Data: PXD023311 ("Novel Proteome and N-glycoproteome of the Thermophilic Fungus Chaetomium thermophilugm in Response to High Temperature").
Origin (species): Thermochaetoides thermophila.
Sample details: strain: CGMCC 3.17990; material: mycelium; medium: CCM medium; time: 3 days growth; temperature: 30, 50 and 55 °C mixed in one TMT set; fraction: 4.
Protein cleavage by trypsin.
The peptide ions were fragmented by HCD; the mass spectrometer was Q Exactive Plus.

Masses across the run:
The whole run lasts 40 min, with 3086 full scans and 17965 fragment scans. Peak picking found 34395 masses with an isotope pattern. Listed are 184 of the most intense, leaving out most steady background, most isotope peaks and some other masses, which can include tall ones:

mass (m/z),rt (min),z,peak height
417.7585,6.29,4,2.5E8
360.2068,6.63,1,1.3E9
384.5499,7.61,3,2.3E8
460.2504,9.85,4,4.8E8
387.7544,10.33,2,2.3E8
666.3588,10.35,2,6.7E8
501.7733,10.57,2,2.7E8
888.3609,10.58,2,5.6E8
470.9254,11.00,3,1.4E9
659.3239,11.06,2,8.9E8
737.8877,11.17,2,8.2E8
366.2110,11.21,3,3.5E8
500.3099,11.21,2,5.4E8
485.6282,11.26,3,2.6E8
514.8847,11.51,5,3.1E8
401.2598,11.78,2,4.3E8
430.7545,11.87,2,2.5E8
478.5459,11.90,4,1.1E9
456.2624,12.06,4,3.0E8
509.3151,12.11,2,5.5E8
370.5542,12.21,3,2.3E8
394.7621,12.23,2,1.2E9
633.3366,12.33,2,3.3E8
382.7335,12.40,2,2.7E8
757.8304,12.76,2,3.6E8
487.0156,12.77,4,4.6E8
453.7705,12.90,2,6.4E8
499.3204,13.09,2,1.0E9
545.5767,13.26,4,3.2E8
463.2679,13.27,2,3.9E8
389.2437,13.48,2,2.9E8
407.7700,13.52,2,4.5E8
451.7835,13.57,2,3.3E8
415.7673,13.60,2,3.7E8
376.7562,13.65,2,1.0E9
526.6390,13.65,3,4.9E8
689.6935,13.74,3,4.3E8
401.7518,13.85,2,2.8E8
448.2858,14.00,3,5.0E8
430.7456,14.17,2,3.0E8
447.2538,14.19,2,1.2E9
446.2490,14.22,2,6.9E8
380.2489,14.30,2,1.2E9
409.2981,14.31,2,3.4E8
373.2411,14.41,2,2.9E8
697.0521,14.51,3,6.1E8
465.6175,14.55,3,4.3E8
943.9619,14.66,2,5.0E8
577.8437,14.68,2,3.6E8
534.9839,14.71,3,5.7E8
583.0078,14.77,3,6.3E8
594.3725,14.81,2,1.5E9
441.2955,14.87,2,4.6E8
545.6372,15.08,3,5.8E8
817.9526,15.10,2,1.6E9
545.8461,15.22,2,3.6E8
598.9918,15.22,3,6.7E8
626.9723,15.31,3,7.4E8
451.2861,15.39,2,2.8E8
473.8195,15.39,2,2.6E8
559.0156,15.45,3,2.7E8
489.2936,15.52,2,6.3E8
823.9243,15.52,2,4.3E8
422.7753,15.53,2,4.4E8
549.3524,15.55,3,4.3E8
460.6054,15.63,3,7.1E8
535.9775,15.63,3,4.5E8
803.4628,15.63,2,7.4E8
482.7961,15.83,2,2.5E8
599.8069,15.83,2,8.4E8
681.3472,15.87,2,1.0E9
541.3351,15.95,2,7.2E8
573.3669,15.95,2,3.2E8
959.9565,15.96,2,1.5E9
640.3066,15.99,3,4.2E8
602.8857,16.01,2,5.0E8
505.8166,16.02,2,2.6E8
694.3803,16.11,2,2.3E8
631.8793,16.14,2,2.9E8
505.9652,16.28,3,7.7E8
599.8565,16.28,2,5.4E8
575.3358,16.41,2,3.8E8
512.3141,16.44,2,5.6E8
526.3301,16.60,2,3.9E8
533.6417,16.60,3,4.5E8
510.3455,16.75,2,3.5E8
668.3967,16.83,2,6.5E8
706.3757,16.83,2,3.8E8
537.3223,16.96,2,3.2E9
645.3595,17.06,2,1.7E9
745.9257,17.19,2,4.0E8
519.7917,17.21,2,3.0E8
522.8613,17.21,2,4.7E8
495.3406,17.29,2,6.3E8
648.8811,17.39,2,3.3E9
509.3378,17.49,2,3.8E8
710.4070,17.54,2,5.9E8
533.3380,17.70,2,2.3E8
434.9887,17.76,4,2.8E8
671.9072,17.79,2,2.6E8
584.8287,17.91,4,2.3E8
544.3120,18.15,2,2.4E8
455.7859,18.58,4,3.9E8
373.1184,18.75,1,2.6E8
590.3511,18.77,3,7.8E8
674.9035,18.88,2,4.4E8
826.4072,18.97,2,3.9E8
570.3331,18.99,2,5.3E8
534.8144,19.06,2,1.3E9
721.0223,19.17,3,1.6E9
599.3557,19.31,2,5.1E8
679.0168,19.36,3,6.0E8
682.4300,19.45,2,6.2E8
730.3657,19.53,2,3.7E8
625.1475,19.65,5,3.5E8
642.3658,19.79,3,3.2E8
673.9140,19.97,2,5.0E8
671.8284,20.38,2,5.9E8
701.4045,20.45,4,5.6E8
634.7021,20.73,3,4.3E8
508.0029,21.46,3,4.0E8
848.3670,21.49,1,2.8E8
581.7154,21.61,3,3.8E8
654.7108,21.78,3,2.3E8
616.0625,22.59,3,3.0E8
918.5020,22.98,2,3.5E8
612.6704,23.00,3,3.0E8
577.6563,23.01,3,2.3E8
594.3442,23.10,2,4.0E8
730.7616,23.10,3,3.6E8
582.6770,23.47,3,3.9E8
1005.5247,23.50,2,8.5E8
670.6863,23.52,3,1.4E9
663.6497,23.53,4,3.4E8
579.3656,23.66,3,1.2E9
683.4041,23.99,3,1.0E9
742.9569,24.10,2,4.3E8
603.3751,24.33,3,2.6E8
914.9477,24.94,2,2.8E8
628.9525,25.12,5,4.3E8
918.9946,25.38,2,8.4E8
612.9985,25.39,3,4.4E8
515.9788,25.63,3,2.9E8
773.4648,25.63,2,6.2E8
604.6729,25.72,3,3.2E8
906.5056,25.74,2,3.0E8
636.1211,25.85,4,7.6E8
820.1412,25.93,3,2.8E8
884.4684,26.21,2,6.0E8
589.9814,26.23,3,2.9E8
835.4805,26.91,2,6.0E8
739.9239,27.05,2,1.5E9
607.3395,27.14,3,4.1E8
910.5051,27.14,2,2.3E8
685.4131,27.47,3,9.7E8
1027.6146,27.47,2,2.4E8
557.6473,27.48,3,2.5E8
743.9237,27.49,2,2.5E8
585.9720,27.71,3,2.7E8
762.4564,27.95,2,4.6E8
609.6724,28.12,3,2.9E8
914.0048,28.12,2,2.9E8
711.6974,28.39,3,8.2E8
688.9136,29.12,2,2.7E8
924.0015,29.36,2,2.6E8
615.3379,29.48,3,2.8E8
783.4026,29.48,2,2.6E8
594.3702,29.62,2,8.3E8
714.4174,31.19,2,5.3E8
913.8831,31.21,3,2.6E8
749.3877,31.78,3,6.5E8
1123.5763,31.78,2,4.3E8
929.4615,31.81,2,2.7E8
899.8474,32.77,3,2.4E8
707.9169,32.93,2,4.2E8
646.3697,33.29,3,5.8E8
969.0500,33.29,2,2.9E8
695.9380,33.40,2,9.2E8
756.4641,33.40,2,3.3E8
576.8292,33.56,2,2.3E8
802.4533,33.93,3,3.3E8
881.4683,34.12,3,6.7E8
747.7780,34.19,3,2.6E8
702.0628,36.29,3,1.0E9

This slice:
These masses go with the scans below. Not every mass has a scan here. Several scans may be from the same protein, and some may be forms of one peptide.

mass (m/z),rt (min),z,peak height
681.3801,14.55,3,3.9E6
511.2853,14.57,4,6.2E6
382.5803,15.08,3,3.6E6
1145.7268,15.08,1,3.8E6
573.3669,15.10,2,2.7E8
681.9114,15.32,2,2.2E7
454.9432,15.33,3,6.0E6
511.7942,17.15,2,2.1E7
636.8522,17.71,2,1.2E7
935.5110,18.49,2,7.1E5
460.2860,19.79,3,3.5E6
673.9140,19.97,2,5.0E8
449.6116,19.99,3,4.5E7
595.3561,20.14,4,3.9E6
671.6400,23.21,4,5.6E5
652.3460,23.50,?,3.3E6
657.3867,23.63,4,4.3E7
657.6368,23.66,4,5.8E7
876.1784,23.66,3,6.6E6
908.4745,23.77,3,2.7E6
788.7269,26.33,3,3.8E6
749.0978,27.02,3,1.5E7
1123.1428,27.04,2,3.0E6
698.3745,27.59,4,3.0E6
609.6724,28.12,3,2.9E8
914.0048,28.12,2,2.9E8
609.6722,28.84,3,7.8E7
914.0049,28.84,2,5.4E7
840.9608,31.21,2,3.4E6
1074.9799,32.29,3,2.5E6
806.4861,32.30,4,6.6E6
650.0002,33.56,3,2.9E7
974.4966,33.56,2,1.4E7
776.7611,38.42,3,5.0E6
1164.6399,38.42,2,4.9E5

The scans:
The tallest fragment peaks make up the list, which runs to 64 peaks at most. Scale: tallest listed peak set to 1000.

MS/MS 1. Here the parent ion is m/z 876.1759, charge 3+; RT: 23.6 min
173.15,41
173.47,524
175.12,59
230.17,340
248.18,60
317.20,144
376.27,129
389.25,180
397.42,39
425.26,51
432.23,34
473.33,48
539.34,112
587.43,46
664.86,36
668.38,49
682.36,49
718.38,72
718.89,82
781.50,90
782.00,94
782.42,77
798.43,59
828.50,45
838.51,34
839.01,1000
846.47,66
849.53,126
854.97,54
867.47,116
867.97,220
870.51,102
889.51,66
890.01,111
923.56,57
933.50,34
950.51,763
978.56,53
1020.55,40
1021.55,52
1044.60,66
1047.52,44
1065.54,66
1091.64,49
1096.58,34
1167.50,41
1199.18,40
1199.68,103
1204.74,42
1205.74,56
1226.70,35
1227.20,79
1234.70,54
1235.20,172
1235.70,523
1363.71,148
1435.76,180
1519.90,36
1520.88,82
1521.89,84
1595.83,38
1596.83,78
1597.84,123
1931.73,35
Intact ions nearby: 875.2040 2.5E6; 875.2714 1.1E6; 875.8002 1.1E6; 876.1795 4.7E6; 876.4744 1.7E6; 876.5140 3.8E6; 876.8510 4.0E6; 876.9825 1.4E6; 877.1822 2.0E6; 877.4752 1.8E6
Assignment: [+229.1629]-K[+229.1629]FDELLK[+229.1629]DPANEYK[+229.1629] (0.99)
Assigned peaks: 839.01 (b8 2+) | 950.51 (y6) | 230.17 (intact tag) | 376.27 (y1) | 849.53 (b3) | 539.34 (y2) | 890.01 (y11 2+ isotope) | 782.00 (b7 2+ isotope) | 781.50 (b7 2+) | 782.42 (y4) | 1065.54 (y7) | 1044.60 (b12 2+) | 889.51 (y11 2+) | 1205.74 (b6 isotope) | 978.56 (b4) | 425.26 (b3 2+) | 668.38 (y3) | 587.43 (b1) | 1047.52 (y7-H2O) | 1204.74 (b6) | 1020.55 (y13 2+)

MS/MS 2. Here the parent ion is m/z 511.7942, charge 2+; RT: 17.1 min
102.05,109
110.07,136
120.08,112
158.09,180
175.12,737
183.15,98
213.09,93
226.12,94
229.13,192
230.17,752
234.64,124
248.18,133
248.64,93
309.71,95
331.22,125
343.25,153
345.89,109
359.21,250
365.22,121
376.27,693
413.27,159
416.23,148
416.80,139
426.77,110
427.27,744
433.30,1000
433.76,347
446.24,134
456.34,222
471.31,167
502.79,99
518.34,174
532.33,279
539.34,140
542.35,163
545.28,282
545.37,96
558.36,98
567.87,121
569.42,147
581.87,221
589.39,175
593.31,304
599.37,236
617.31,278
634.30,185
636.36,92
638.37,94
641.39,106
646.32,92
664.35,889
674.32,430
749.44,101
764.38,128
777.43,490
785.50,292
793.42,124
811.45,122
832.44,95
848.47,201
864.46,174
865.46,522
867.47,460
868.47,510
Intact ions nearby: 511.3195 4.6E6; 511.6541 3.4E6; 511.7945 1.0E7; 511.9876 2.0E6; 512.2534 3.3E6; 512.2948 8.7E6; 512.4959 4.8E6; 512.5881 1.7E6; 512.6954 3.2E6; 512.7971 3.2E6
Assignment: [+229.1629]-ESFALAR (0.65)
Assigned peaks: 664.35 (b4) | 230.17 (intact tag) | 175.12 (y1) | 777.43 (b5) | 593.31 (b3) | 359.21 (b1) | 848.47 (b6) | 229.13 (y2-NH3) | 158.09 (y1-NH3) | 446.24 (b2) | 331.22 (a1) | 120.08 (Imm-F) | 102.05 (Imm-E) | 749.44 (a5) | 502.79 (parent-H2O 2+) | 636.36 (a4)

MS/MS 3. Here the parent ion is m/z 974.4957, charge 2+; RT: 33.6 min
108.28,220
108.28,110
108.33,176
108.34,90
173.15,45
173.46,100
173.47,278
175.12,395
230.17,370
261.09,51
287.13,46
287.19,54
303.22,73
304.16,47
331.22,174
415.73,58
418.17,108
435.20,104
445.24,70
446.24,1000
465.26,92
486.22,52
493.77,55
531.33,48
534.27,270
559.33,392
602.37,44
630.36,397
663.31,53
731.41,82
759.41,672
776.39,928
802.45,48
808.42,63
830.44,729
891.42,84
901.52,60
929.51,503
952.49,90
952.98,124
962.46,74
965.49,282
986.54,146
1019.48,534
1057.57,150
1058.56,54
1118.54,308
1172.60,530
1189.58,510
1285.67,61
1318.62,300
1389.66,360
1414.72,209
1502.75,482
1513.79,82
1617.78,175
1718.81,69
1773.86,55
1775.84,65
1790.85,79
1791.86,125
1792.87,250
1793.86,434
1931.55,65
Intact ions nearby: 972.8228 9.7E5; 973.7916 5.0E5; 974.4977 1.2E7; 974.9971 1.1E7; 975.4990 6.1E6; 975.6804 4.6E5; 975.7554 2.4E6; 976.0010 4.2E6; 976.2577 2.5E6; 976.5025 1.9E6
Assignment: [+229.1629]-TDLAEAVGADLEVMER (0.99)
Assigned peaks: 446.24 (b2) | 776.39 (y6) | 830.44 (b6) | 759.41 (b5) | 1019.48 (y9) | 1172.60 (b10) | 1189.58 (y11) | 929.51 (b7) | 1502.75 (y14) | 630.36 (b4) | 175.12 (y1) | 559.33 (b3) | 230.17 (intact tag) | 1389.66 (y13) | 1118.54 (y10) | 1318.62 (y12) | 965.49 (parent-H2O 2+) | 534.27 (y4) | 1414.72 (b12) | 1617.78 (y15) | 331.22 (b1) | 1057.57 (b9) | 986.54 (b8) | 418.17 (y3-NH3) | 435.20 (y3) | 891.42 (y7) | 1513.79 (b13) | 731.41 (a5) | 962.46 (y8) | 303.22 (a1) | 1285.67 (b11) | 901.52 (a7) | 1773.86 (b15) | 663.31 (y5) | 261.09 (int. ME) | 531.33 (a3) | 802.45 (a6) | 304.16 (y2) | 287.13 (y2-NH3) | 602.37 (a4)

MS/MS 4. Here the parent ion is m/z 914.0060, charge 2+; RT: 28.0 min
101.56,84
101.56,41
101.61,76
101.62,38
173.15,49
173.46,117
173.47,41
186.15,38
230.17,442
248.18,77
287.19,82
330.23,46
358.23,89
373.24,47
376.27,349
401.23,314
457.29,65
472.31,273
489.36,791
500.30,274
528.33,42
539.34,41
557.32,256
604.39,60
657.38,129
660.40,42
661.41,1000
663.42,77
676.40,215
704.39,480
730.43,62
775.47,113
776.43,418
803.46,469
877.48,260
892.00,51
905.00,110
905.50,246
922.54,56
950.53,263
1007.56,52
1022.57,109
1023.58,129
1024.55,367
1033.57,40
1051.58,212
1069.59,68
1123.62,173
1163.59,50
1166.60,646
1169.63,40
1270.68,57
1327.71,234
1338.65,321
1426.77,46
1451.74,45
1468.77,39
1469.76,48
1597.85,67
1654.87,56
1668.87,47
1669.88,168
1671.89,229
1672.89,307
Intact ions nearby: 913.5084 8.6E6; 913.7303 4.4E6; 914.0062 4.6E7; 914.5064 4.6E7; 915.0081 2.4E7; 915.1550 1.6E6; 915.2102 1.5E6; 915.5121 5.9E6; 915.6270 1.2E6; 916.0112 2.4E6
Assignment: [+229.1629]-GNVGFVFTN[+0.9840]GDLK[+229.1629] (0.99)
Assigned peaks: 661.41 (y4) | 489.36 (y2) | 1166.60 (b9) | 704.39 (b5) | 803.46 (b6) | 230.17 (intact tag) | 776.43 (y5) | 1024.55 (y7) | 376.27 (y1) | 1338.65 (b11) | 401.23 (b2) | 500.30 (b3) | 472.31 (a3) | 950.53 (b7) | 877.48 (y6) | 557.32 (b4) | 905.50 (parent-NH3 2+) | 1327.71 (y10) | 676.40 (a5) | 1051.58 (b8) | 1123.62 (y8) | 1023.58 (a8) | 775.47 (a6) | 905.00 (parent-H2O 2+) | 287.19 (b1) | 604.39 (y3) | 1270.68 (y9) | 922.54 (a7) | 373.24 (a2) | 1426.77 (y11) | 1451.74 (b12) | 1033.57 (b8-H2O)

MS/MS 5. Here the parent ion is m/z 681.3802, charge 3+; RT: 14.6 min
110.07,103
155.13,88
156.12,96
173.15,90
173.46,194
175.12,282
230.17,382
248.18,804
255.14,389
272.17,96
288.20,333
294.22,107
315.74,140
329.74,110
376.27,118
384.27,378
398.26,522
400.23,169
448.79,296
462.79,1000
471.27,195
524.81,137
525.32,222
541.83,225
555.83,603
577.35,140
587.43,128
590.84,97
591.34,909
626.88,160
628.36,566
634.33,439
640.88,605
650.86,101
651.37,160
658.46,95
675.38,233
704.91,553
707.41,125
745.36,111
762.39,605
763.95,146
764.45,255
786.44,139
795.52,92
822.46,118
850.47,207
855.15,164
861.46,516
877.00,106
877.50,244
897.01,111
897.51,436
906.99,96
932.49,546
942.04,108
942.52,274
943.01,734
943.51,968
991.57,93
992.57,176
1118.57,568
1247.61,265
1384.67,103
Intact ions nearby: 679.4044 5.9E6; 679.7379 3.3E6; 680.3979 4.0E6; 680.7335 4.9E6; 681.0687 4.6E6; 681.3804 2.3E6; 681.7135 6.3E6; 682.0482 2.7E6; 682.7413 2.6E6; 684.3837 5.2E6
Assignment: [+229.1629]-K[+229.1629]AHEWAVQYAGAPR (0.99)
Assigned peaks: 462.79 (b4 2+) | 591.34 (b6 2+) | 640.88 (b7 2+) | 762.39 (y7) | 555.83 (b5 2+) | 1118.57 (y10) | 704.91 (b8 2+) | 932.49 (y9) | 398.26 (b3 2+) | 861.46 (y8) | 634.33 (y6) | 255.14 (y2-NH3) | 230.17 (intact tag) | 175.12 (y1) | 1247.61 (y11) | 675.38 (parent-H2O 3+) | 850.47 (b11 2+) | 471.27 (y5) | 400.23 (y4) | 786.44 (b9 2+) | 587.43 (b1) | 745.36 (y7-NH3) | 329.74 (b2 2+) | 294.22 (b1 2+) | 1384.67 (y12) | 110.07 (Imm-H) | 272.17 (y2) | 658.46 (b2) | 795.52 (b3)

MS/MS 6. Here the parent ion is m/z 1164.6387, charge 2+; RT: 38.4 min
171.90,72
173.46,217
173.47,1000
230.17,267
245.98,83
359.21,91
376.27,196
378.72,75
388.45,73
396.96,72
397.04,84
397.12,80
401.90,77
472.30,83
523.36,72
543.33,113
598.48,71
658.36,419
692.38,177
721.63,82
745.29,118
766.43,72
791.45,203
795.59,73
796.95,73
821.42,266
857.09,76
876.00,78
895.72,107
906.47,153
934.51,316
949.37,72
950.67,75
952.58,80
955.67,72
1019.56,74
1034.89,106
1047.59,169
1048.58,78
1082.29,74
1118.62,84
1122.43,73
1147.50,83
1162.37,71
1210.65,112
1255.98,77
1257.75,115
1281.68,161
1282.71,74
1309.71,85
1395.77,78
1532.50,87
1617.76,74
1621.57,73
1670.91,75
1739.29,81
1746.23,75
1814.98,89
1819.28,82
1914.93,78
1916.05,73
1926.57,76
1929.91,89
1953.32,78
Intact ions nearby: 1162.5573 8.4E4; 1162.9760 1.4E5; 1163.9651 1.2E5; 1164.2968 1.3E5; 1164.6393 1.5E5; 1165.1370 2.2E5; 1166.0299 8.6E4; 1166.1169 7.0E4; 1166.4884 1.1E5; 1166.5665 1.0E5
Assignment: [+229.1629]-ELADYIIYVIDVSGGDK[+229.1629] (0.99)
Assigned peaks: 658.36 (b4) | 934.51 (b6) | 230.17 (intact tag) | 821.42 (b5) | 791.45 (y6) | 376.27 (y1) | 692.38 (y5) | 1047.59 (b7) | 1281.68 (y10) | 906.47 (y7) | 543.33 (b3) | 1210.65 (b8) | 359.21 (b1) | 1309.71 (b9) | 1118.62 (y9) | 472.30 (b2) | 1670.91 (y13) | 1019.56 (y8)

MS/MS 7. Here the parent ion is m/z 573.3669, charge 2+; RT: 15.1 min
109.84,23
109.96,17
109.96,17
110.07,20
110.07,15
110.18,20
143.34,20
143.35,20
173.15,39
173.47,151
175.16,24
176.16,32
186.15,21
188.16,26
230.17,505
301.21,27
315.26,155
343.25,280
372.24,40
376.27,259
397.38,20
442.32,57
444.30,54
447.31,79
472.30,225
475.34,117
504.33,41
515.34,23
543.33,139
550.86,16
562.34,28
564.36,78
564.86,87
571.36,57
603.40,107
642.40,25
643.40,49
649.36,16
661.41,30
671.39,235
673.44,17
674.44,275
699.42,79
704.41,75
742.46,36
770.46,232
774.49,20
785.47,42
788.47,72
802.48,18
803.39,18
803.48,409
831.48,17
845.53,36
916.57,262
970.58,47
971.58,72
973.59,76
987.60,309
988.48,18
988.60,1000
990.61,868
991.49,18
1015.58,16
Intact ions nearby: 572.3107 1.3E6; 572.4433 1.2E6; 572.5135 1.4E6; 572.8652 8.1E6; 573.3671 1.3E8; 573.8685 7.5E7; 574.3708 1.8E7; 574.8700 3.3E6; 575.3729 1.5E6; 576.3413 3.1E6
Assignment: [+229.1629]-LVEAGAK[+229.1629] (0.98)
Assigned peaks: 230.17 (intact tag) | 803.48 (y6) | 343.25 (b1) | 376.27 (y1) | 770.46 (b6) | 315.26 (a1) | 564.86 (parent-NH3 2+) | 447.31 (y2) | 699.42 (b5) | 564.36 (parent-H2O 2+) | 704.41 (y5) | 442.32 (b2) | 571.36 (b3) | 785.47 (y6-H2O) | 504.33 (y3) | 742.46 (a6) | 642.40 (b4)

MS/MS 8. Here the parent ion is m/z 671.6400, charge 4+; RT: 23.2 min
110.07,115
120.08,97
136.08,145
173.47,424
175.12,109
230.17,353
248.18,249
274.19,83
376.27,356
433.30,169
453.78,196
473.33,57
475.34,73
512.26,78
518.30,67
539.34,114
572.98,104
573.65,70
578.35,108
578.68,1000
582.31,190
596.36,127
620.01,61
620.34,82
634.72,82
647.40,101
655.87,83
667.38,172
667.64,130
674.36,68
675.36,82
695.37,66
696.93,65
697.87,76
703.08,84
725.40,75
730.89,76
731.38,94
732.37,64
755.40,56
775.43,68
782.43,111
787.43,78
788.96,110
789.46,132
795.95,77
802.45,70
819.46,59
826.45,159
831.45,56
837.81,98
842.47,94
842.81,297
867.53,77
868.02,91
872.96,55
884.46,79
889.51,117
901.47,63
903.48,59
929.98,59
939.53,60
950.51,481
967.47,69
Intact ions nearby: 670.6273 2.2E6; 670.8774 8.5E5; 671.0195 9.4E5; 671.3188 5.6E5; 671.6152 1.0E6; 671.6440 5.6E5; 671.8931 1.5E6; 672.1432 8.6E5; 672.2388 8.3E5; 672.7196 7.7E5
Assignment: [+229.1629]-K[+229.1629]FD[+57.0215]ELLK[+229.1629]DPANEYK[+229.1629] (0.40)
Assigned peaks: 578.68 (b8 3+) | 950.51 (y6) | 376.27 (y1) | 230.17 (intact tag) | 453.78 (b3 2+) | 667.38 (parent-NH3 4+) | 136.08 (Imm-Y) | 889.51 (y11 2+) | 539.34 (y2) | 782.43 (y4) | 120.08 (Imm-F) | 634.72 (b10 3+) | 867.53 (b8 2+) | 518.30 (b4 2+)

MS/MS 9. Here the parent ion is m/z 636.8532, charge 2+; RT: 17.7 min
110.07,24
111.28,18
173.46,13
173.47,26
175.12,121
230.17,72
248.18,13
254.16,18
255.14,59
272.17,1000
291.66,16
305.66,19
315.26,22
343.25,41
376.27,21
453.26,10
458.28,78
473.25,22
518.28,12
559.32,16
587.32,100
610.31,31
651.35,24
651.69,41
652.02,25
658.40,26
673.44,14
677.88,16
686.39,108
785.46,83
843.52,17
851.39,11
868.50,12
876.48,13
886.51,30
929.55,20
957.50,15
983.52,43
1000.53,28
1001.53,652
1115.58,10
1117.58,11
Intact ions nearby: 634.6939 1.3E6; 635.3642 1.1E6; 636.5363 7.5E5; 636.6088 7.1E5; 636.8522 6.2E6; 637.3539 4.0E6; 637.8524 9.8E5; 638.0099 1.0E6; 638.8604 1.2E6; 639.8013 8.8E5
Assignment: [+229.1629]-IDEVVTDPR (0.99)
Assigned peaks: 272.17 (y2) | 1001.53 (b7) | 175.12 (y1) | 686.39 (b4) | 587.32 (b3) | 785.46 (b5) | 458.28 (b2) | 230.17 (intact tag) | 255.14 (y2-NH3) | 983.52 (b7-H2O) | 343.25 (b1) | 886.51 (b6) | 658.40 (a4) | 315.26 (a1) | 254.16 (y2-H2O) | 559.32 (a3)

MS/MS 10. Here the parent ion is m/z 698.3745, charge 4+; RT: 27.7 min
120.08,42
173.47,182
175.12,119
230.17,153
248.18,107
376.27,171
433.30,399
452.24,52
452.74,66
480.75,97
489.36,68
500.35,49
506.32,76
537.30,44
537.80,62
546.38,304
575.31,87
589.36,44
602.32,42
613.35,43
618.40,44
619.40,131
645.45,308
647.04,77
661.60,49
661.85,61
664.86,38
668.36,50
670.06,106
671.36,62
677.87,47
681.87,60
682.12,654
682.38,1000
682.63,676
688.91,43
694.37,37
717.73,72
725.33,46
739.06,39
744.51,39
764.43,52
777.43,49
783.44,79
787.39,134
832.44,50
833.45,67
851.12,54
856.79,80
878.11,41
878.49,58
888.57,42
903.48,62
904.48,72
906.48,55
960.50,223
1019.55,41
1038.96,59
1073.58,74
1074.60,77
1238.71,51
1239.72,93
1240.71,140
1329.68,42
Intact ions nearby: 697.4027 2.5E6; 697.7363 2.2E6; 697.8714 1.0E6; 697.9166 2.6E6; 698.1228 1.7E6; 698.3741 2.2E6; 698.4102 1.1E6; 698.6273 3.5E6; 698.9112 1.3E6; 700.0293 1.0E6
Assignment: unidentified
Seems to contain ions of: [+229.1629]-M[+15.9949]IVENAGLEGSVVIGK[+229.1629], 3+, precursor 697.40. Ions: 376.27 (y1) | 433.30 (y2) | 546.38 (y3) | 589.36 (b3) | 645.45 (y4) | 744.51 (y5) | 832.44 (b5) | 888.57 (y7) | 903.48 (b6) | 960.50 (b7) | 1073.58 (b8)

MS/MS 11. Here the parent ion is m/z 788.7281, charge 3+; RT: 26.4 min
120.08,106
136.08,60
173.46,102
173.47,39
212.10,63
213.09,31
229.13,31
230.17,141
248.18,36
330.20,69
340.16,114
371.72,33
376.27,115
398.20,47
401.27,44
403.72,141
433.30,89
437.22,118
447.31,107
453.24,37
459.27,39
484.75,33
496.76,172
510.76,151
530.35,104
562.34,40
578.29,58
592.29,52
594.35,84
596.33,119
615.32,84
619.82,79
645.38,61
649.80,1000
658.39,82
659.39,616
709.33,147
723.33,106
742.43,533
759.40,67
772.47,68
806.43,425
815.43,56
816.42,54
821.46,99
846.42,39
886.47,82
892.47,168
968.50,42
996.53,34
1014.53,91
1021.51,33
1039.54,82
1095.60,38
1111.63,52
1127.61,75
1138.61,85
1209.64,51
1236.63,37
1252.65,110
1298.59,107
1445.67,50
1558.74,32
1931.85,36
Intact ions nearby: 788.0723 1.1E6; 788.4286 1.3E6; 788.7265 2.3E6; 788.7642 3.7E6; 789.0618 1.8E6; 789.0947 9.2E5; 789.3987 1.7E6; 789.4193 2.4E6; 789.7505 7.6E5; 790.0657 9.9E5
Assignment: [+229.1629]-QTHYGGFYDFIPDM[+15.9949]AK[+229.1629] (0.99)
Assigned peaks: 649.80 (b9 2+) | 742.43 (y5-CH4SO) | 806.43 (y5) | 510.76 (b7 2+) | 230.17 (intact tag) | 403.72 (y5 2+) | 596.33 (b3) | 437.22 (b6 2+) | 376.27 (y1) | 1298.59 (b9) | 447.31 (y2) | 723.33 (b10 2+) | 120.08 (Imm-F) | 530.35 (y3-CH4SO) | 594.35 (y3) | 759.40 (b4) | 645.38 (y4-CH4SO) | 136.08 (Imm-Y) | 816.42 (b5) | 592.29 (b8 2+) | 1445.67 (b10) | 459.27 (b2) | 371.72 (y5-CH4SO 2+) | 1558.74 (b11) | 213.09 (int. PD)

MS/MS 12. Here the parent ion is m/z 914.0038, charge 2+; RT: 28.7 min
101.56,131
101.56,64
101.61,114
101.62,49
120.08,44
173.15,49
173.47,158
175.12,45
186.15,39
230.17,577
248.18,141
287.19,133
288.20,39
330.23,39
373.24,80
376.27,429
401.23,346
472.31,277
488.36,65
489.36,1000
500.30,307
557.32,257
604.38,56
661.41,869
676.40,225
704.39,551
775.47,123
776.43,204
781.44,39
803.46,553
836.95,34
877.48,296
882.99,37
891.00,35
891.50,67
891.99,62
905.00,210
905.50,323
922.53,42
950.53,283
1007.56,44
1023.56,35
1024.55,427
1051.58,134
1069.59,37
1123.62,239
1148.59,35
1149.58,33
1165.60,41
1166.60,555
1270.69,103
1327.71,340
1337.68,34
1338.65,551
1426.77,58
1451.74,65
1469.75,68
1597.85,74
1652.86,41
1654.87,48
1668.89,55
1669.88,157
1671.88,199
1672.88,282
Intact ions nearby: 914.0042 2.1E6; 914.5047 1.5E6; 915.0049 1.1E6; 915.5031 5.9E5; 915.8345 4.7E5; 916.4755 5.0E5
Same precursor as scan 4. Recurring here: that scan's y4, y5, y6, y7, y8, y9, y10 and y11.
Assignment: [+229.1629]-GNVGFVFTN[+0.9840]GDLK[+229.1629] (0.99)
Assigned peaks: 489.36 (y2) | 661.41 (y4) | 230.17 (intact tag) | 1166.60 (b9) | 803.46 (b6) | 704.39 (b5) | 1338.65 (b11) | 376.27 (y1) | 1024.55 (y7) | 401.23 (b2) | 1327.71 (y10) | 905.50 (parent-NH3 2+) | 500.30 (b3) | 877.48 (y6) | 950.53 (b7) | 472.31 (a3) | 557.32 (b4) | 1123.62 (y8) | 676.40 (a5) | 905.00 (parent-H2O 2+) | 776.43 (y5) | 1051.58 (b8) | 287.19 (b1) | 775.47 (a6) | 1270.69 (y9) | 373.24 (a2) | 1451.74 (b12) | 1426.77 (y11) | 604.38 (y3) | 120.08 (Imm-F) | 922.53 (a7) | 1148.59 (b9-H2O) | 1149.58 (b9-NH3)

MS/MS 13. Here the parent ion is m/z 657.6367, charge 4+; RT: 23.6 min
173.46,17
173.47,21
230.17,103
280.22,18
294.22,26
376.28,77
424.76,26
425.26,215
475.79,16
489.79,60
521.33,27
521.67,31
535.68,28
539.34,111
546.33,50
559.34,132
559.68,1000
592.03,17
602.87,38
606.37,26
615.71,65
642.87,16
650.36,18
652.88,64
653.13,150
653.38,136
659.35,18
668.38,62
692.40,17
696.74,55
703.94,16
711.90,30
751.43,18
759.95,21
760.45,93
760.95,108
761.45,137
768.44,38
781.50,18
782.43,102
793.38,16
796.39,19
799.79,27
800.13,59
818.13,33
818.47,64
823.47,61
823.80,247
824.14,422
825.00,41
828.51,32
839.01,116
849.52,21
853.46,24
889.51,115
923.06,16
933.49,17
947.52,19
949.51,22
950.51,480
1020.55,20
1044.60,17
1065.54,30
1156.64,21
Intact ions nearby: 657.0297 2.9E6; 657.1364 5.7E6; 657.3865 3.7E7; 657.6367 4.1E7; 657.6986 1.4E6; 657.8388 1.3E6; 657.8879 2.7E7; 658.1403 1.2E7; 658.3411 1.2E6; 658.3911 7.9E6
Assignment: [+229.1629]-K[+229.1629]FDELLK[+229.1629]DPANEYK[+229.1629] picked at isotope +1 (0.99)
Assigned peaks: 559.68 (b8 3+) | 950.51 (y6) | 425.26 (b3 2+) | 653.13 (parent-NH3 4+) | 653.38 (parent-NH3 4+ isotope) | 839.01 (b8 2+) | 889.51 (y11 2+) | 539.34 (y2) | 230.17 (intact tag) | 782.43 (y4) | 376.28 (y1) | 615.71 (b10 3+) | 652.88 (parent-H2O 4+) | 668.38 (y3) | 489.79 (b4 2+) | 696.74 (b12 3+) | 546.33 (b5 2+) | 768.44 (y9 2+) | 602.87 (b6 2+) | 521.67 (b7 3+ isotope) | 1065.54 (y7) | 711.90 (y8 2+) | 521.33 (b7 3+) | 294.22 (b1 2+) | 853.46 (y5) | 849.52 (b3) | 1020.55 (y13 2+) | 650.36 (y3-H2O) | 781.50 (b7 2+) | 933.49 (y6-NH3) | 1044.60 (b12 2+) | 592.03 (b9 3+) | 923.06 (b10 2+)

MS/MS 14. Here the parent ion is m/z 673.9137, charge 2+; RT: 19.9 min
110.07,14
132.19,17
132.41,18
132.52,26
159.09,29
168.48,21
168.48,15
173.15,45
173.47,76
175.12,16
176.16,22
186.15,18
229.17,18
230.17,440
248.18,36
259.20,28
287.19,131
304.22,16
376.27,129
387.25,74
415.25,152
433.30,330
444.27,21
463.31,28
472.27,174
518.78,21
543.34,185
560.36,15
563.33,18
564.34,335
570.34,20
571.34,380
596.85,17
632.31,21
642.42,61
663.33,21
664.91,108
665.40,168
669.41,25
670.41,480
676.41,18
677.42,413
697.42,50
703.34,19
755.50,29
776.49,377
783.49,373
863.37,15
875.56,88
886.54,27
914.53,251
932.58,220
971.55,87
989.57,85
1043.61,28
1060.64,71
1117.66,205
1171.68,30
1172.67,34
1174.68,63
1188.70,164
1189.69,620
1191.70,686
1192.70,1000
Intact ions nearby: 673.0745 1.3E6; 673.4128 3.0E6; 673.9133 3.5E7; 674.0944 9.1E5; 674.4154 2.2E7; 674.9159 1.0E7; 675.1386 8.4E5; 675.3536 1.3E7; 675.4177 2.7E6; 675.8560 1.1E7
Assignment: [+229.1629]-GQGVVLMGK[+229.1629] (0.99)
Assigned peaks: 670.41 (b5) | 230.17 (intact tag) | 677.42 (y4) | 571.34 (b4) | 776.49 (y5) | 783.49 (b6) | 564.34 (y3) | 433.30 (y2) | 914.53 (b7) | 932.58 (y7) | 543.34 (a4) | 472.27 (b3) | 665.40 (parent-NH3 2+) | 415.25 (b2) | 287.19 (b1) | 376.27 (y1) | 664.91 (parent-H2O 2+) | 875.56 (y6) | 971.55 (b8) | 387.25 (a2) | 1060.64 (y8) | 642.42 (a5) | 755.50 (a6) | 1043.61 (y8-NH3) | 259.20 (a1) | 886.54 (a7) | 444.27 (a3)

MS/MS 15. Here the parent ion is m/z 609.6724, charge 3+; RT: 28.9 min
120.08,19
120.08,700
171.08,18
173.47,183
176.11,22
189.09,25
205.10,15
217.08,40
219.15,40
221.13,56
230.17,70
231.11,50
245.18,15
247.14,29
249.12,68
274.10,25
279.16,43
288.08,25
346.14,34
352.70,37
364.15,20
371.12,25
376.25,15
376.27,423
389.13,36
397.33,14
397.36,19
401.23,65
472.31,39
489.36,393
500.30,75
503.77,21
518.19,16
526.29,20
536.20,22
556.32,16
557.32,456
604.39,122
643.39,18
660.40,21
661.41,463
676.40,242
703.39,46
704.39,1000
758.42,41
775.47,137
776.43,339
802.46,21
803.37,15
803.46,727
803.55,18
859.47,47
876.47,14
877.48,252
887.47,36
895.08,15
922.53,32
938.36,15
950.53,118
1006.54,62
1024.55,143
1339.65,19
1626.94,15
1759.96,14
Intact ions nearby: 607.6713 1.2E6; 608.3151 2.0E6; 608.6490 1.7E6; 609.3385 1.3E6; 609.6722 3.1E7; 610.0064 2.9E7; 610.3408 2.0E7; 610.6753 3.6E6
Same neutral mass as scan 4, at another charge. The peaks in common include that scan's b7, y1, y2, y3, y4, y5, y6 and y7.
Assignment: [+229.1629]-GNVGFVFTN[+0.9840]GDLK[+229.1629] (0.99)
Assigned peaks: 704.39 (b5) | 803.46 (b6) | 120.08 (Imm-F) | 661.41 (y4) | 557.32 (b4) | 376.27 (y1) | 489.36 (y2) | 776.43 (y5) | 877.48 (y6) | 676.40 (a5) | 1024.55 (y7) | 775.47 (a6) | 604.39 (y3) | 950.53 (b7) | 500.30 (b3) | 230.17 (intact tag) | 249.12 (int. FT) | 401.23 (b2) | 1006.54 (y7-H2O) | 221.13 (int. FT-CO) | 231.11 (int. FT-H2O) | 859.47 (y6-H2O) | 758.42 (y5-H2O) | 217.08 (int. TN[+0.9840]) | 219.15 (int. FV-CO) | 472.31 (a3) | 389.13 (int. TN[+0.9840]GD) | 346.14 (int. FTN[+0.9840]-H2O) | 922.53 (a7) | 247.14 (int. FV) | 274.10 (int. TN[+0.9840]G) | 288.08 (int. N[+0.9840]GD) | 189.09 (int. TN[+0.9840]-CO) | 503.77 (y7-H2O 2+) | 364.15 (int. FTN[+0.9840]) | 643.39 (y4-H2O) | 245.18 (y2 2+) | 205.10 (int. GF)

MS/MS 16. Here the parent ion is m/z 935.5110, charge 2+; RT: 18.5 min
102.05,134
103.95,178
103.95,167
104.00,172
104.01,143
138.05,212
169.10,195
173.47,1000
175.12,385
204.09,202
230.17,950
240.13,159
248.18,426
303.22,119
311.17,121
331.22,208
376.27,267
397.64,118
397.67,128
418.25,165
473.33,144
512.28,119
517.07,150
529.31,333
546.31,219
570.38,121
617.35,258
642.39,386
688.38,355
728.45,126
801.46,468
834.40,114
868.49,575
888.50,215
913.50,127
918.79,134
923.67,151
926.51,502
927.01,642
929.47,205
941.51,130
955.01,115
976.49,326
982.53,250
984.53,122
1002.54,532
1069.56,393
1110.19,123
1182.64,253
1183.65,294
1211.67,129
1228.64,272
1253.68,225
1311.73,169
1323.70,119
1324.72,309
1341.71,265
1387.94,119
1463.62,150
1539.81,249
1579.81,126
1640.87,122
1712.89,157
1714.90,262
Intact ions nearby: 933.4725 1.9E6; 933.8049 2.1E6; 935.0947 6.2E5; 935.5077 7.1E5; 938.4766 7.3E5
Assignment: [+229.1629]-TSQAALSNPELPASVR (0.99)
Assigned peaks: 230.17 (intact tag) | 927.01 (parent-NH3 2+) | 868.49 (y8) | 1002.54 (b8) | 926.51 (parent-H2O 2+) | 801.46 (b6) | 1069.56 (y10) | 642.39 (y6) | 175.12 (y1) | 688.38 (b5) | 529.31 (y5) | 1324.72 (y13) | 1183.65 (y11 isotope) | 1228.64 (b10) | 1341.71 (b11) | 617.35 (b4) | 1182.64 (y11) | 982.53 (y9) | 1539.81 (y15) | 1253.68 (y12) | 546.31 (b3) | 888.50 (b7) | 331.22 (b1) | 169.10 (int. PA) | 418.25 (b2) | 102.05 (Imm-E) | 1579.81 (b14-NH3) | 984.53 (b8-H2O) | 303.22 (a1) | 512.28 (y5-NH3) | 1323.70 (b11-H2O)

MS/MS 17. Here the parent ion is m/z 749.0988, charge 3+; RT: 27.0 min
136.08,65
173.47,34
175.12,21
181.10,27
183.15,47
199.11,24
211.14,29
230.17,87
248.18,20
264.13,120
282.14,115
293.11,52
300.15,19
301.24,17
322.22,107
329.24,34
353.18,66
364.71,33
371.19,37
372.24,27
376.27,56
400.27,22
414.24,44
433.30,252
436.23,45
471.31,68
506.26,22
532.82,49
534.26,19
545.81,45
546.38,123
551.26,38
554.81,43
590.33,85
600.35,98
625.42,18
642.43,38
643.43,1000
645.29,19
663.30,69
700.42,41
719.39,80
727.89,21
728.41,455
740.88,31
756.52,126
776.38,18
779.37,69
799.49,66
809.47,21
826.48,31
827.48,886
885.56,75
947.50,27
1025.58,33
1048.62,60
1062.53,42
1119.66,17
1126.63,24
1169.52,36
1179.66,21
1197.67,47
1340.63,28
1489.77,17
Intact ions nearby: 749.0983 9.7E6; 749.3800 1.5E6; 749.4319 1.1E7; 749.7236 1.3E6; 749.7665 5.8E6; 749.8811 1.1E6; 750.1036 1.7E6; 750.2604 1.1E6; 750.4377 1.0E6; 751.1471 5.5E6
Assignment: [+229.1629]-AAVEQVPTTAYELPLGK[+229.1629] (0.99)
Assigned peaks: 643.43 (y4) | 827.48 (b6) | 728.41 (b5) | 433.30 (y2) | 756.52 (y5) | 546.38 (y3) | 282.14 (int. AVE-H2O) | 322.22 (y4 2+) | 600.35 (b4) | 230.17 (intact tag) | 885.56 (y6) | 663.30 (int. PTTAYE) | 471.31 (b3) | 799.49 (a6) | 136.08 (Imm-Y) | 1048.62 (y7) | 376.27 (y1) | 293.11 (int. YE) | 1197.67 (b10) | 183.15 (int. LP-CO) | 700.42 (a5) | 371.19 (int. PTTA) | 1025.58 (b8) | 211.14 (int. LP) | 181.10 (int. PT-H2O) | 372.24 (b2) | 199.11 (int. PT) | 1126.63 (b9) | 1179.66 (b10-H2O) | 809.47 (b6-H2O) | 300.15 (int. AVE) | 534.26 (int. PTTAY) | 625.42 (y4-H2O) | 1119.66 (y8) | 1489.77 (b12)

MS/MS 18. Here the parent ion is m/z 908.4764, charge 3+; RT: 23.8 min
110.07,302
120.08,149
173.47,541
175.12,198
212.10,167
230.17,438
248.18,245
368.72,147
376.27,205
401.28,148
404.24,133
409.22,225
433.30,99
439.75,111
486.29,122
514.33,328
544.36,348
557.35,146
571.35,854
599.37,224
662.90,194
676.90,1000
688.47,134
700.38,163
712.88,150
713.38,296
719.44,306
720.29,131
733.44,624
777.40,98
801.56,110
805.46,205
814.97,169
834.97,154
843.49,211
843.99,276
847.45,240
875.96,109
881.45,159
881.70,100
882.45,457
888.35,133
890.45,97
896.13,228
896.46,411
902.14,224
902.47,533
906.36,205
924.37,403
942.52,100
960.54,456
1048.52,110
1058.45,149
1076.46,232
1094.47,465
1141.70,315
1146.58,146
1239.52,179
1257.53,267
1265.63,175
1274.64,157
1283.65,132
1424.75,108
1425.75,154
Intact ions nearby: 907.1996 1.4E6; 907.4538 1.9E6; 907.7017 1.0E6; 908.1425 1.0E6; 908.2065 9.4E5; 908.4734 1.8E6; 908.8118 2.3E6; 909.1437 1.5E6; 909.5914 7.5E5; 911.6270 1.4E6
Assignment: [+229.1629]-SAGSPAFLPPELC[+57.0215]GPAHGEVSGK[+229.1629] (0.90)
Assigned peaks: 902.47 (parent-H2O 3+) | 882.45 (y15 2+) | 960.54 (b8) | 230.17 (intact tag) | 110.07 (Imm-H) | 847.45 (b7) | 805.46 (y6) | 376.27 (y1) | 700.38 (b6) | 120.08 (Imm-F) | 942.52 (y7) | 433.30 (y2)

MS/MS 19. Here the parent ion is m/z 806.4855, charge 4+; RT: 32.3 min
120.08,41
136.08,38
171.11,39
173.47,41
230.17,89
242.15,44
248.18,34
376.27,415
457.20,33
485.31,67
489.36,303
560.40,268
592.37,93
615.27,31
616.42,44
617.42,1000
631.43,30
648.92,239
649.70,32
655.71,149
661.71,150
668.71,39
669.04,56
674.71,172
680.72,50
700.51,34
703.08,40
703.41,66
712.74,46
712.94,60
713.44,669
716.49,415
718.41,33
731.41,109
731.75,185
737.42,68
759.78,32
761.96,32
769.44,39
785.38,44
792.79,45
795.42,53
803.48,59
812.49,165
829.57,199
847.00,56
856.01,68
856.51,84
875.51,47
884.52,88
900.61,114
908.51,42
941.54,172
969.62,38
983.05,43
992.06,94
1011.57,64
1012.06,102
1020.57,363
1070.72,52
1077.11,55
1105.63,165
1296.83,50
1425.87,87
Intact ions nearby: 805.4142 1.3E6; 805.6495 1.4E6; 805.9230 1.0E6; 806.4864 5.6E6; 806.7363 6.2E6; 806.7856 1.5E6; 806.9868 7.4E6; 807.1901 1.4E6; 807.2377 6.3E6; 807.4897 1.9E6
Assignment: [+229.1629]-IK[+229.1629]PGDTLIEPTSGNTGIGLALVGAIK[+229.1629] (0.99)
Assigned peaks: 617.42 (y4) | 713.44 (b9 2+) | 376.27 (y1) | 716.49 (y5) | 1020.57 (b16 2+) | 489.36 (y2) | 560.40 (y3) | 648.92 (b8 2+) | 829.57 (y6) | 941.54 (b14 2+) | 812.49 (b11 2+) | 1105.63 (b18 2+) | 900.61 (y7) | 1012.06 (b16-NH3 2+) | 992.06 (b15 2+) | 592.37 (b7 2+) | 230.17 (intact tag) | 884.52 (b13 2+) | 1425.87 (b9) | 856.51 (b12 2+ isotope) | 856.01 (b12 2+) | 485.31 (b5 2+) | 1011.57 (b16-H2O 2+) | 803.48 (b11-H2O 2+) | 847.00 (b12-H2O 2+) | 1077.11 (b17 2+) | 1070.72 (y9) | 1296.83 (b8) | 875.51 (b13-H2O 2+) | 242.15 (int. GLA) | 983.05 (b15-H2O 2+) | 171.11 (int. GI) | 969.62 (b5) | 700.51 (b2) | 457.20 (int. PTSGN) | 761.96 (b10 2+)

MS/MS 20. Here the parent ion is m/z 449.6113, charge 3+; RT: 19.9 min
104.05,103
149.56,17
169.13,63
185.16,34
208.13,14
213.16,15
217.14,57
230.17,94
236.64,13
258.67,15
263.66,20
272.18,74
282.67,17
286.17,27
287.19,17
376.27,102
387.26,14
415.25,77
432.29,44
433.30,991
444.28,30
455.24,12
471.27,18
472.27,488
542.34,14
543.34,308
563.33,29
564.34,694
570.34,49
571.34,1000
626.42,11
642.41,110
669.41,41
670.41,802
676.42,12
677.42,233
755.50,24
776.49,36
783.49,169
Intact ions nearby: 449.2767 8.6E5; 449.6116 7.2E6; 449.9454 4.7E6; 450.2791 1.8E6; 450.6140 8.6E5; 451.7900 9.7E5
Same neutral mass as scan 14, in a different charge state and at about the same time. The peaks in common include scan 14's b4, b5, b6, y1, y2, y3, y4 and y5.
Assignment: [+229.1629]-GQGVVLMGK[+229.1629] (0.99)
Assigned peaks: 571.34 (b4) | 433.30 (y2) | 670.41 (b5) | 564.34 (y3) | 472.27 (b3) | 543.34 (a4) | 677.42 (y4) | 783.49 (b6) | 642.41 (a5) | 104.05 (Imm-M) | 376.27 (y1) | 230.17 (intact tag) | 415.25 (b2) | 776.49 (y5) | 185.16 (int. VL-CO) | 444.28 (a3) | 755.50 (a6) | 282.67 (y3 2+) | 287.19 (b1) | 213.16 (int. VL) | 387.26 (a2) | 455.24 (b3-NH3)

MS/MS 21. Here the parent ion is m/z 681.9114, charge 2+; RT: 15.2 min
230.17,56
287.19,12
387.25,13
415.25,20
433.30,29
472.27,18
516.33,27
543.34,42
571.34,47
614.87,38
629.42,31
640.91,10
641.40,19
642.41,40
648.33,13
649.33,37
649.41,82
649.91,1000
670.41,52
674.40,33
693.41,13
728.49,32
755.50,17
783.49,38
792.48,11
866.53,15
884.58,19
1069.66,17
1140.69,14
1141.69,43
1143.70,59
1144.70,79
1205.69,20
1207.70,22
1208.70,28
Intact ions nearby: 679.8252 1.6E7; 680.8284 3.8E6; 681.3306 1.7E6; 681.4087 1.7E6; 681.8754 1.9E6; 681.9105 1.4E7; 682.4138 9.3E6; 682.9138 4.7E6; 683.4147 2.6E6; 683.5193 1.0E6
Compared with scan 14, the neutral mass is about 16.00 Da heavier. Shared peaks include that scan's b1, b2, b3, b4, b5, b6 and y2. Shifted by that mass: that scan's y4 to 693.41, y5 to 792.48.
Assignment: [+229.1629]-GQGVVLM[+15.9949]GK[+229.1629] (0.90)
Assigned peaks: 649.91 (parent-CH4SO 2+) | 230.17 (intact tag) | 670.41 (b5) | 571.34 (b4) | 543.34 (a4) | 642.41 (a5) | 783.49 (b6) | 728.49 (y5-CH4SO) | 629.42 (y4-CH4SO) | 433.30 (y2) | 516.33 (y3-CH4SO) | 415.25 (b2) | 884.58 (y7-CH4SO) | 472.27 (b3) | 755.50 (a6) | 866.53 (b7-CH4SO) | 693.41 (y4) | 387.25 (a2) | 287.19 (b1) | 792.48 (y5)

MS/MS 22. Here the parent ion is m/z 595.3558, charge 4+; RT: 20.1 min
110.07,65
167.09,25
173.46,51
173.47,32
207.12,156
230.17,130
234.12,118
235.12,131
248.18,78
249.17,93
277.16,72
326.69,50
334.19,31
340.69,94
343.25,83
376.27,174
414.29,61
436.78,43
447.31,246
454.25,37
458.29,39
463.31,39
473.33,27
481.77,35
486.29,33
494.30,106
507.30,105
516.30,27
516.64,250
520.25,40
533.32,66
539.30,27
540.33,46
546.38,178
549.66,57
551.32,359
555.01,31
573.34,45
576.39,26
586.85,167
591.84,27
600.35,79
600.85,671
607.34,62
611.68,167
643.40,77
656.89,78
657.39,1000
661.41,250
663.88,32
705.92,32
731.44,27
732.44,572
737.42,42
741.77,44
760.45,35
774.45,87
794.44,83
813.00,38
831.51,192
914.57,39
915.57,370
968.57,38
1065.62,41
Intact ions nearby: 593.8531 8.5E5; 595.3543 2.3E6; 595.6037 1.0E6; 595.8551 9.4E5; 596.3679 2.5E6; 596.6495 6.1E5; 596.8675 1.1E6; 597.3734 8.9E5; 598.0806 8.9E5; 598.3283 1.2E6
Assignment: [+229.1629]-GLK[+229.1629]DDNVLPHVADVAK[+229.1629] (0.98)
Assigned peaks: 657.39 (b8 2+) | 600.85 (b7 2+) | 732.44 (y5) | 551.32 (b6 2+) | 516.64 (b10 3+) | 661.41 (y4) | 447.31 (y2) | 831.51 (y6) | 546.38 (y3) | 376.27 (y1) | 611.68 (b13 3+) | 207.12 (int. PH-CO) | 235.12 (int. PH) | 230.17 (intact tag) | 494.30 (b5 2+) | 774.45 (b10 2+) | 643.40 (y4-H2O) | 533.32 (y8 2+) | 110.07 (Imm-H) | 549.66 (b11 3+) | 573.34 (b12 3+) | 436.78 (b4 2+) | 1065.62 (y8) | 520.25 (int. PHVAD) | 968.57 (y7) | 705.92 (b9 2+) | 334.19 (int. PHV)

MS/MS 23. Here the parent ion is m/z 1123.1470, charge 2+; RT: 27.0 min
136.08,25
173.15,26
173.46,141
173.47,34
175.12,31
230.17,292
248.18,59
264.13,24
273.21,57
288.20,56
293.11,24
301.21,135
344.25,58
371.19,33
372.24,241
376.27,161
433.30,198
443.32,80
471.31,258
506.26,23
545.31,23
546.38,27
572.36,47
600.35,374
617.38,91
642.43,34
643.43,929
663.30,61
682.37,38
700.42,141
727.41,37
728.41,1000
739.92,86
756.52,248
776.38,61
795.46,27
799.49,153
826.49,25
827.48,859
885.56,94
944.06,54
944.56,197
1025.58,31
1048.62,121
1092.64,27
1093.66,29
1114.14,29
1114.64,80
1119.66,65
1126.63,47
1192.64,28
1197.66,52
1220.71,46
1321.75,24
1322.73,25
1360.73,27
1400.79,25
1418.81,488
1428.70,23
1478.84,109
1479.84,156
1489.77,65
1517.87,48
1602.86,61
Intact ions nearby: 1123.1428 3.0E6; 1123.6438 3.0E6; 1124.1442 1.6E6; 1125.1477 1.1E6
The same neutral mass as scan 17, at another charge and at about the same time. The peaks in common include that scan's y1, y2, y3, y4, y5, y6, y7 and y8.
Assignment: [+229.1629]-AAVEQVPTTAYELPLGK[+229.1629] (0.99)
Assigned peaks: 728.41 (b5) | 643.43 (y4) | 827.48 (b6) | 1418.81 (y11) | 600.35 (b4) | 230.17 (intact tag) | 471.31 (b3) | 756.52 (y5) | 372.24 (b2) | 433.30 (y2) | 376.27 (y1) | 799.49 (a6) | 700.42 (a5) | 301.21 (b1) | 1048.62 (y7) | 885.56 (y6) | 443.32 (a3) | 1114.64 (parent-NH3 2+) | 1489.77 (b12) | 1119.66 (y8) | 663.30 (int. PTTAYE) | 1602.86 (b13) | 344.25 (a2) | 273.21 (a1) | 1197.66 (b10) | 1517.87 (y12) | 572.36 (a4) | 1126.63 (b9) | 1220.71 (y9) | 371.19 (int. PTTA) | 1025.58 (b8) | 1114.14 (parent-H2O 2+) | 1360.73 (b11) | 546.38 (y3) | 136.08 (Imm-Y) | 1400.79 (y11-H2O) | 1321.75 (y10) | 293.11 (int. YE)

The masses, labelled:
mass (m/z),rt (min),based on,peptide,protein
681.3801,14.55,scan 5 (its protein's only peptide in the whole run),[+229.1629]-K[+229.1629]AHEWAVQYAGAPR,Ubiquitin-conjugating enzyme E2 2 (G0SH59) (rests on one peptide)
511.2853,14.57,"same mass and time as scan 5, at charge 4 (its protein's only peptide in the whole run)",[+229.1629]-K[+229.1629]AHEWAVQYAGAPR,Ubiquitin-conjugating enzyme E2 2 (G0SH59) (rests on one peptide)
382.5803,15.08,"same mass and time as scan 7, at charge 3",[+229.1629]-LVEAGAK[+229.1629],60S acidic ribosomal protein P0 (G0SGP3)
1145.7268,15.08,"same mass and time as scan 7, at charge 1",[+229.1629]-LVEAGAK[+229.1629],60S acidic ribosomal protein P0 (G0SGP3)
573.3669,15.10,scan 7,[+229.1629]-LVEAGAK[+229.1629],60S acidic ribosomal protein P0 (G0SGP3)
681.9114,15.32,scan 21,[+229.1629]-GQGVVLM[+15.9949]GK[+229.1629],60S acidic ribosomal protein P0 (G0SGP3)
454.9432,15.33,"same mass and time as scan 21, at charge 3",[+229.1629]-GQGVVLM[+15.9949]GK[+229.1629],60S acidic ribosomal protein P0 (G0SGP3)
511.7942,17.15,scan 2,[+229.1629]-ESFALAR (uncertain),"Cystathionine beta-synthase (G0S402), if the peptide is right"
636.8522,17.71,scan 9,[+229.1629]-IDEVVTDPR,Cystathionine beta-synthase (G0S402)
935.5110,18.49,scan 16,[+229.1629]-TSQAALSNPELPASVR,CTHT_0041430
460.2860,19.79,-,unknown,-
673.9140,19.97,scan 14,[+229.1629]-GQGVVLMGK[+229.1629],60S acidic ribosomal protein P0 (G0SGP3)
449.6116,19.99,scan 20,[+229.1629]-GQGVVLMGK[+229.1629],60S acidic ribosomal protein P0 (G0SGP3)
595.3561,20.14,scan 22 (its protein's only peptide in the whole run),[+229.1629]-GLK[+229.1629]DDNVLPHVADVAK[+229.1629],Dihydrosphingosine 1-phosphate phosphatase-like protein (G0RZ56) (rests on one peptide)
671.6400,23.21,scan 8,[+229.1629]-K[+229.1629]FD[+57.0215]ELLK[+229.1629]DPANEYK[+229.1629] (only a guess),"trimethyllysine dioxygenase (G0SGT3), if the peptide is right"
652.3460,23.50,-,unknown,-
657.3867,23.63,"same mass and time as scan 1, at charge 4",[+229.1629]-K[+229.1629]FDELLK[+229.1629]DPANEYK[+229.1629],trimethyllysine dioxygenase (G0SGT3)
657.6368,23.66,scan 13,[+229.1629]-K[+229.1629]FDELLK[+229.1629]DPANEYK[+229.1629] picked at isotope +1,trimethyllysine dioxygenase (G0SGT3)
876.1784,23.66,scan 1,[+229.1629]-K[+229.1629]FDELLK[+229.1629]DPANEYK[+229.1629],trimethyllysine dioxygenase (G0SGT3)
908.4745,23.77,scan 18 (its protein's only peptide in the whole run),[+229.1629]-SAGSPAFLPPELC[+57.0215]GPAHGEVSGK[+229.1629],Protein kinase domain-containing protein (G0S4Q8) (rests on one peptide)
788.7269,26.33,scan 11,[+229.1629]-QTHYGGFYDFIPDM[+15.9949]AK[+229.1629],trimethyllysine dioxygenase (G0SGT3)
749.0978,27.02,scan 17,[+229.1629]-AAVEQVPTTAYELPLGK[+229.1629],CTHT_0041430
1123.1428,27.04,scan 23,[+229.1629]-AAVEQVPTTAYELPLGK[+229.1629],CTHT_0041430
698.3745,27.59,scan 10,unknown,-
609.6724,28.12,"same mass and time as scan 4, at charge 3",[+229.1629]-GNVGFVFTN[+0.9840]GDLK[+229.1629],60S acidic ribosomal protein P0 (G0SGP3)
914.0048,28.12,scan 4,[+229.1629]-GNVGFVFTN[+0.9840]GDLK[+229.1629],60S acidic ribosomal protein P0 (G0SGP3)
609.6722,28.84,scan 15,[+229.1629]-GNVGFVFTN[+0.9840]GDLK[+229.1629],60S acidic ribosomal protein P0 (G0SGP3)
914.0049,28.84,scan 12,[+229.1629]-GNVGFVFTN[+0.9840]GDLK[+229.1629],60S acidic ribosomal protein P0 (G0SGP3)
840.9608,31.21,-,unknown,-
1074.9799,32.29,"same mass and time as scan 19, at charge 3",[+229.1629]-IK[+229.1629]PGDTLIEPTSGNTGIGLALVGAIK[+229.1629],Cystathionine beta-synthase (G0S402)
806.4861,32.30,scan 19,[+229.1629]-IK[+229.1629]PGDTLIEPTSGNTGIGLALVGAIK[+229.1629],Cystathionine beta-synthase (G0S402)
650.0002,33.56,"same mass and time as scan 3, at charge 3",[+229.1629]-TDLAEAVGADLEVMER,Urease accessory protein ureG-like protein (G0RZ97)
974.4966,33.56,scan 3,[+229.1629]-TDLAEAVGADLEVMER,Urease accessory protein ureG-like protein (G0RZ97)
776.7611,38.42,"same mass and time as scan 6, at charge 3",[+229.1629]-ELADYIIYVIDVSGGDK[+229.1629],Urease accessory protein ureG-like protein (G0RZ97)
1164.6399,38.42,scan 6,[+229.1629]-ELADYIIYVIDVSGGDK[+229.1629],Urease accessory protein ureG-like protein (G0RZ97)

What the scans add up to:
- Scans 1, 11 and 13: 2 peptides of trimethyllysine dioxygenase (CTHT_0067480, G0SGT3, Chaetomium thermophilum). These scans cover residues 257-272 and 408-421 of its 480 residues. Scan 8 may belong here too.
- Scans 3 and 6: 2 peptides of Urease accessory protein ureG-like protein (CTHT_0002190, G0RZ97, Chaetomium thermophilum). These scans cover residues 158-174 and 194-209 of its 269 residues.
- Scans 4, 7, 12, 14, 15, 20 and 21: 3 peptides of 60S acidic ribosomal protein P0 (CTHT_0067070, G0SGP3, Chaetomium thermophilum). These scans cover residues 47-55, 82-94 and 158-164 of its 312 residues.
- Scans 9 and 19: 2 peptides of Cystathionine beta-synthase (CTHT_0022050, G0S402, Chaetomium thermophilum). These scans cover residues 81-106 and 449-457 of its 532 residues. Scan 2 may belong here too.
- Scans 16, 17 and 23: 2 peptides of 2-oxoisovalerate dehydrogenase subunit beta, mitochondrial (CTHT_0041430, P9WF02, Chaetomium thermophilum). These scans cover residues 64-79 and 262-278 of its 469 residues.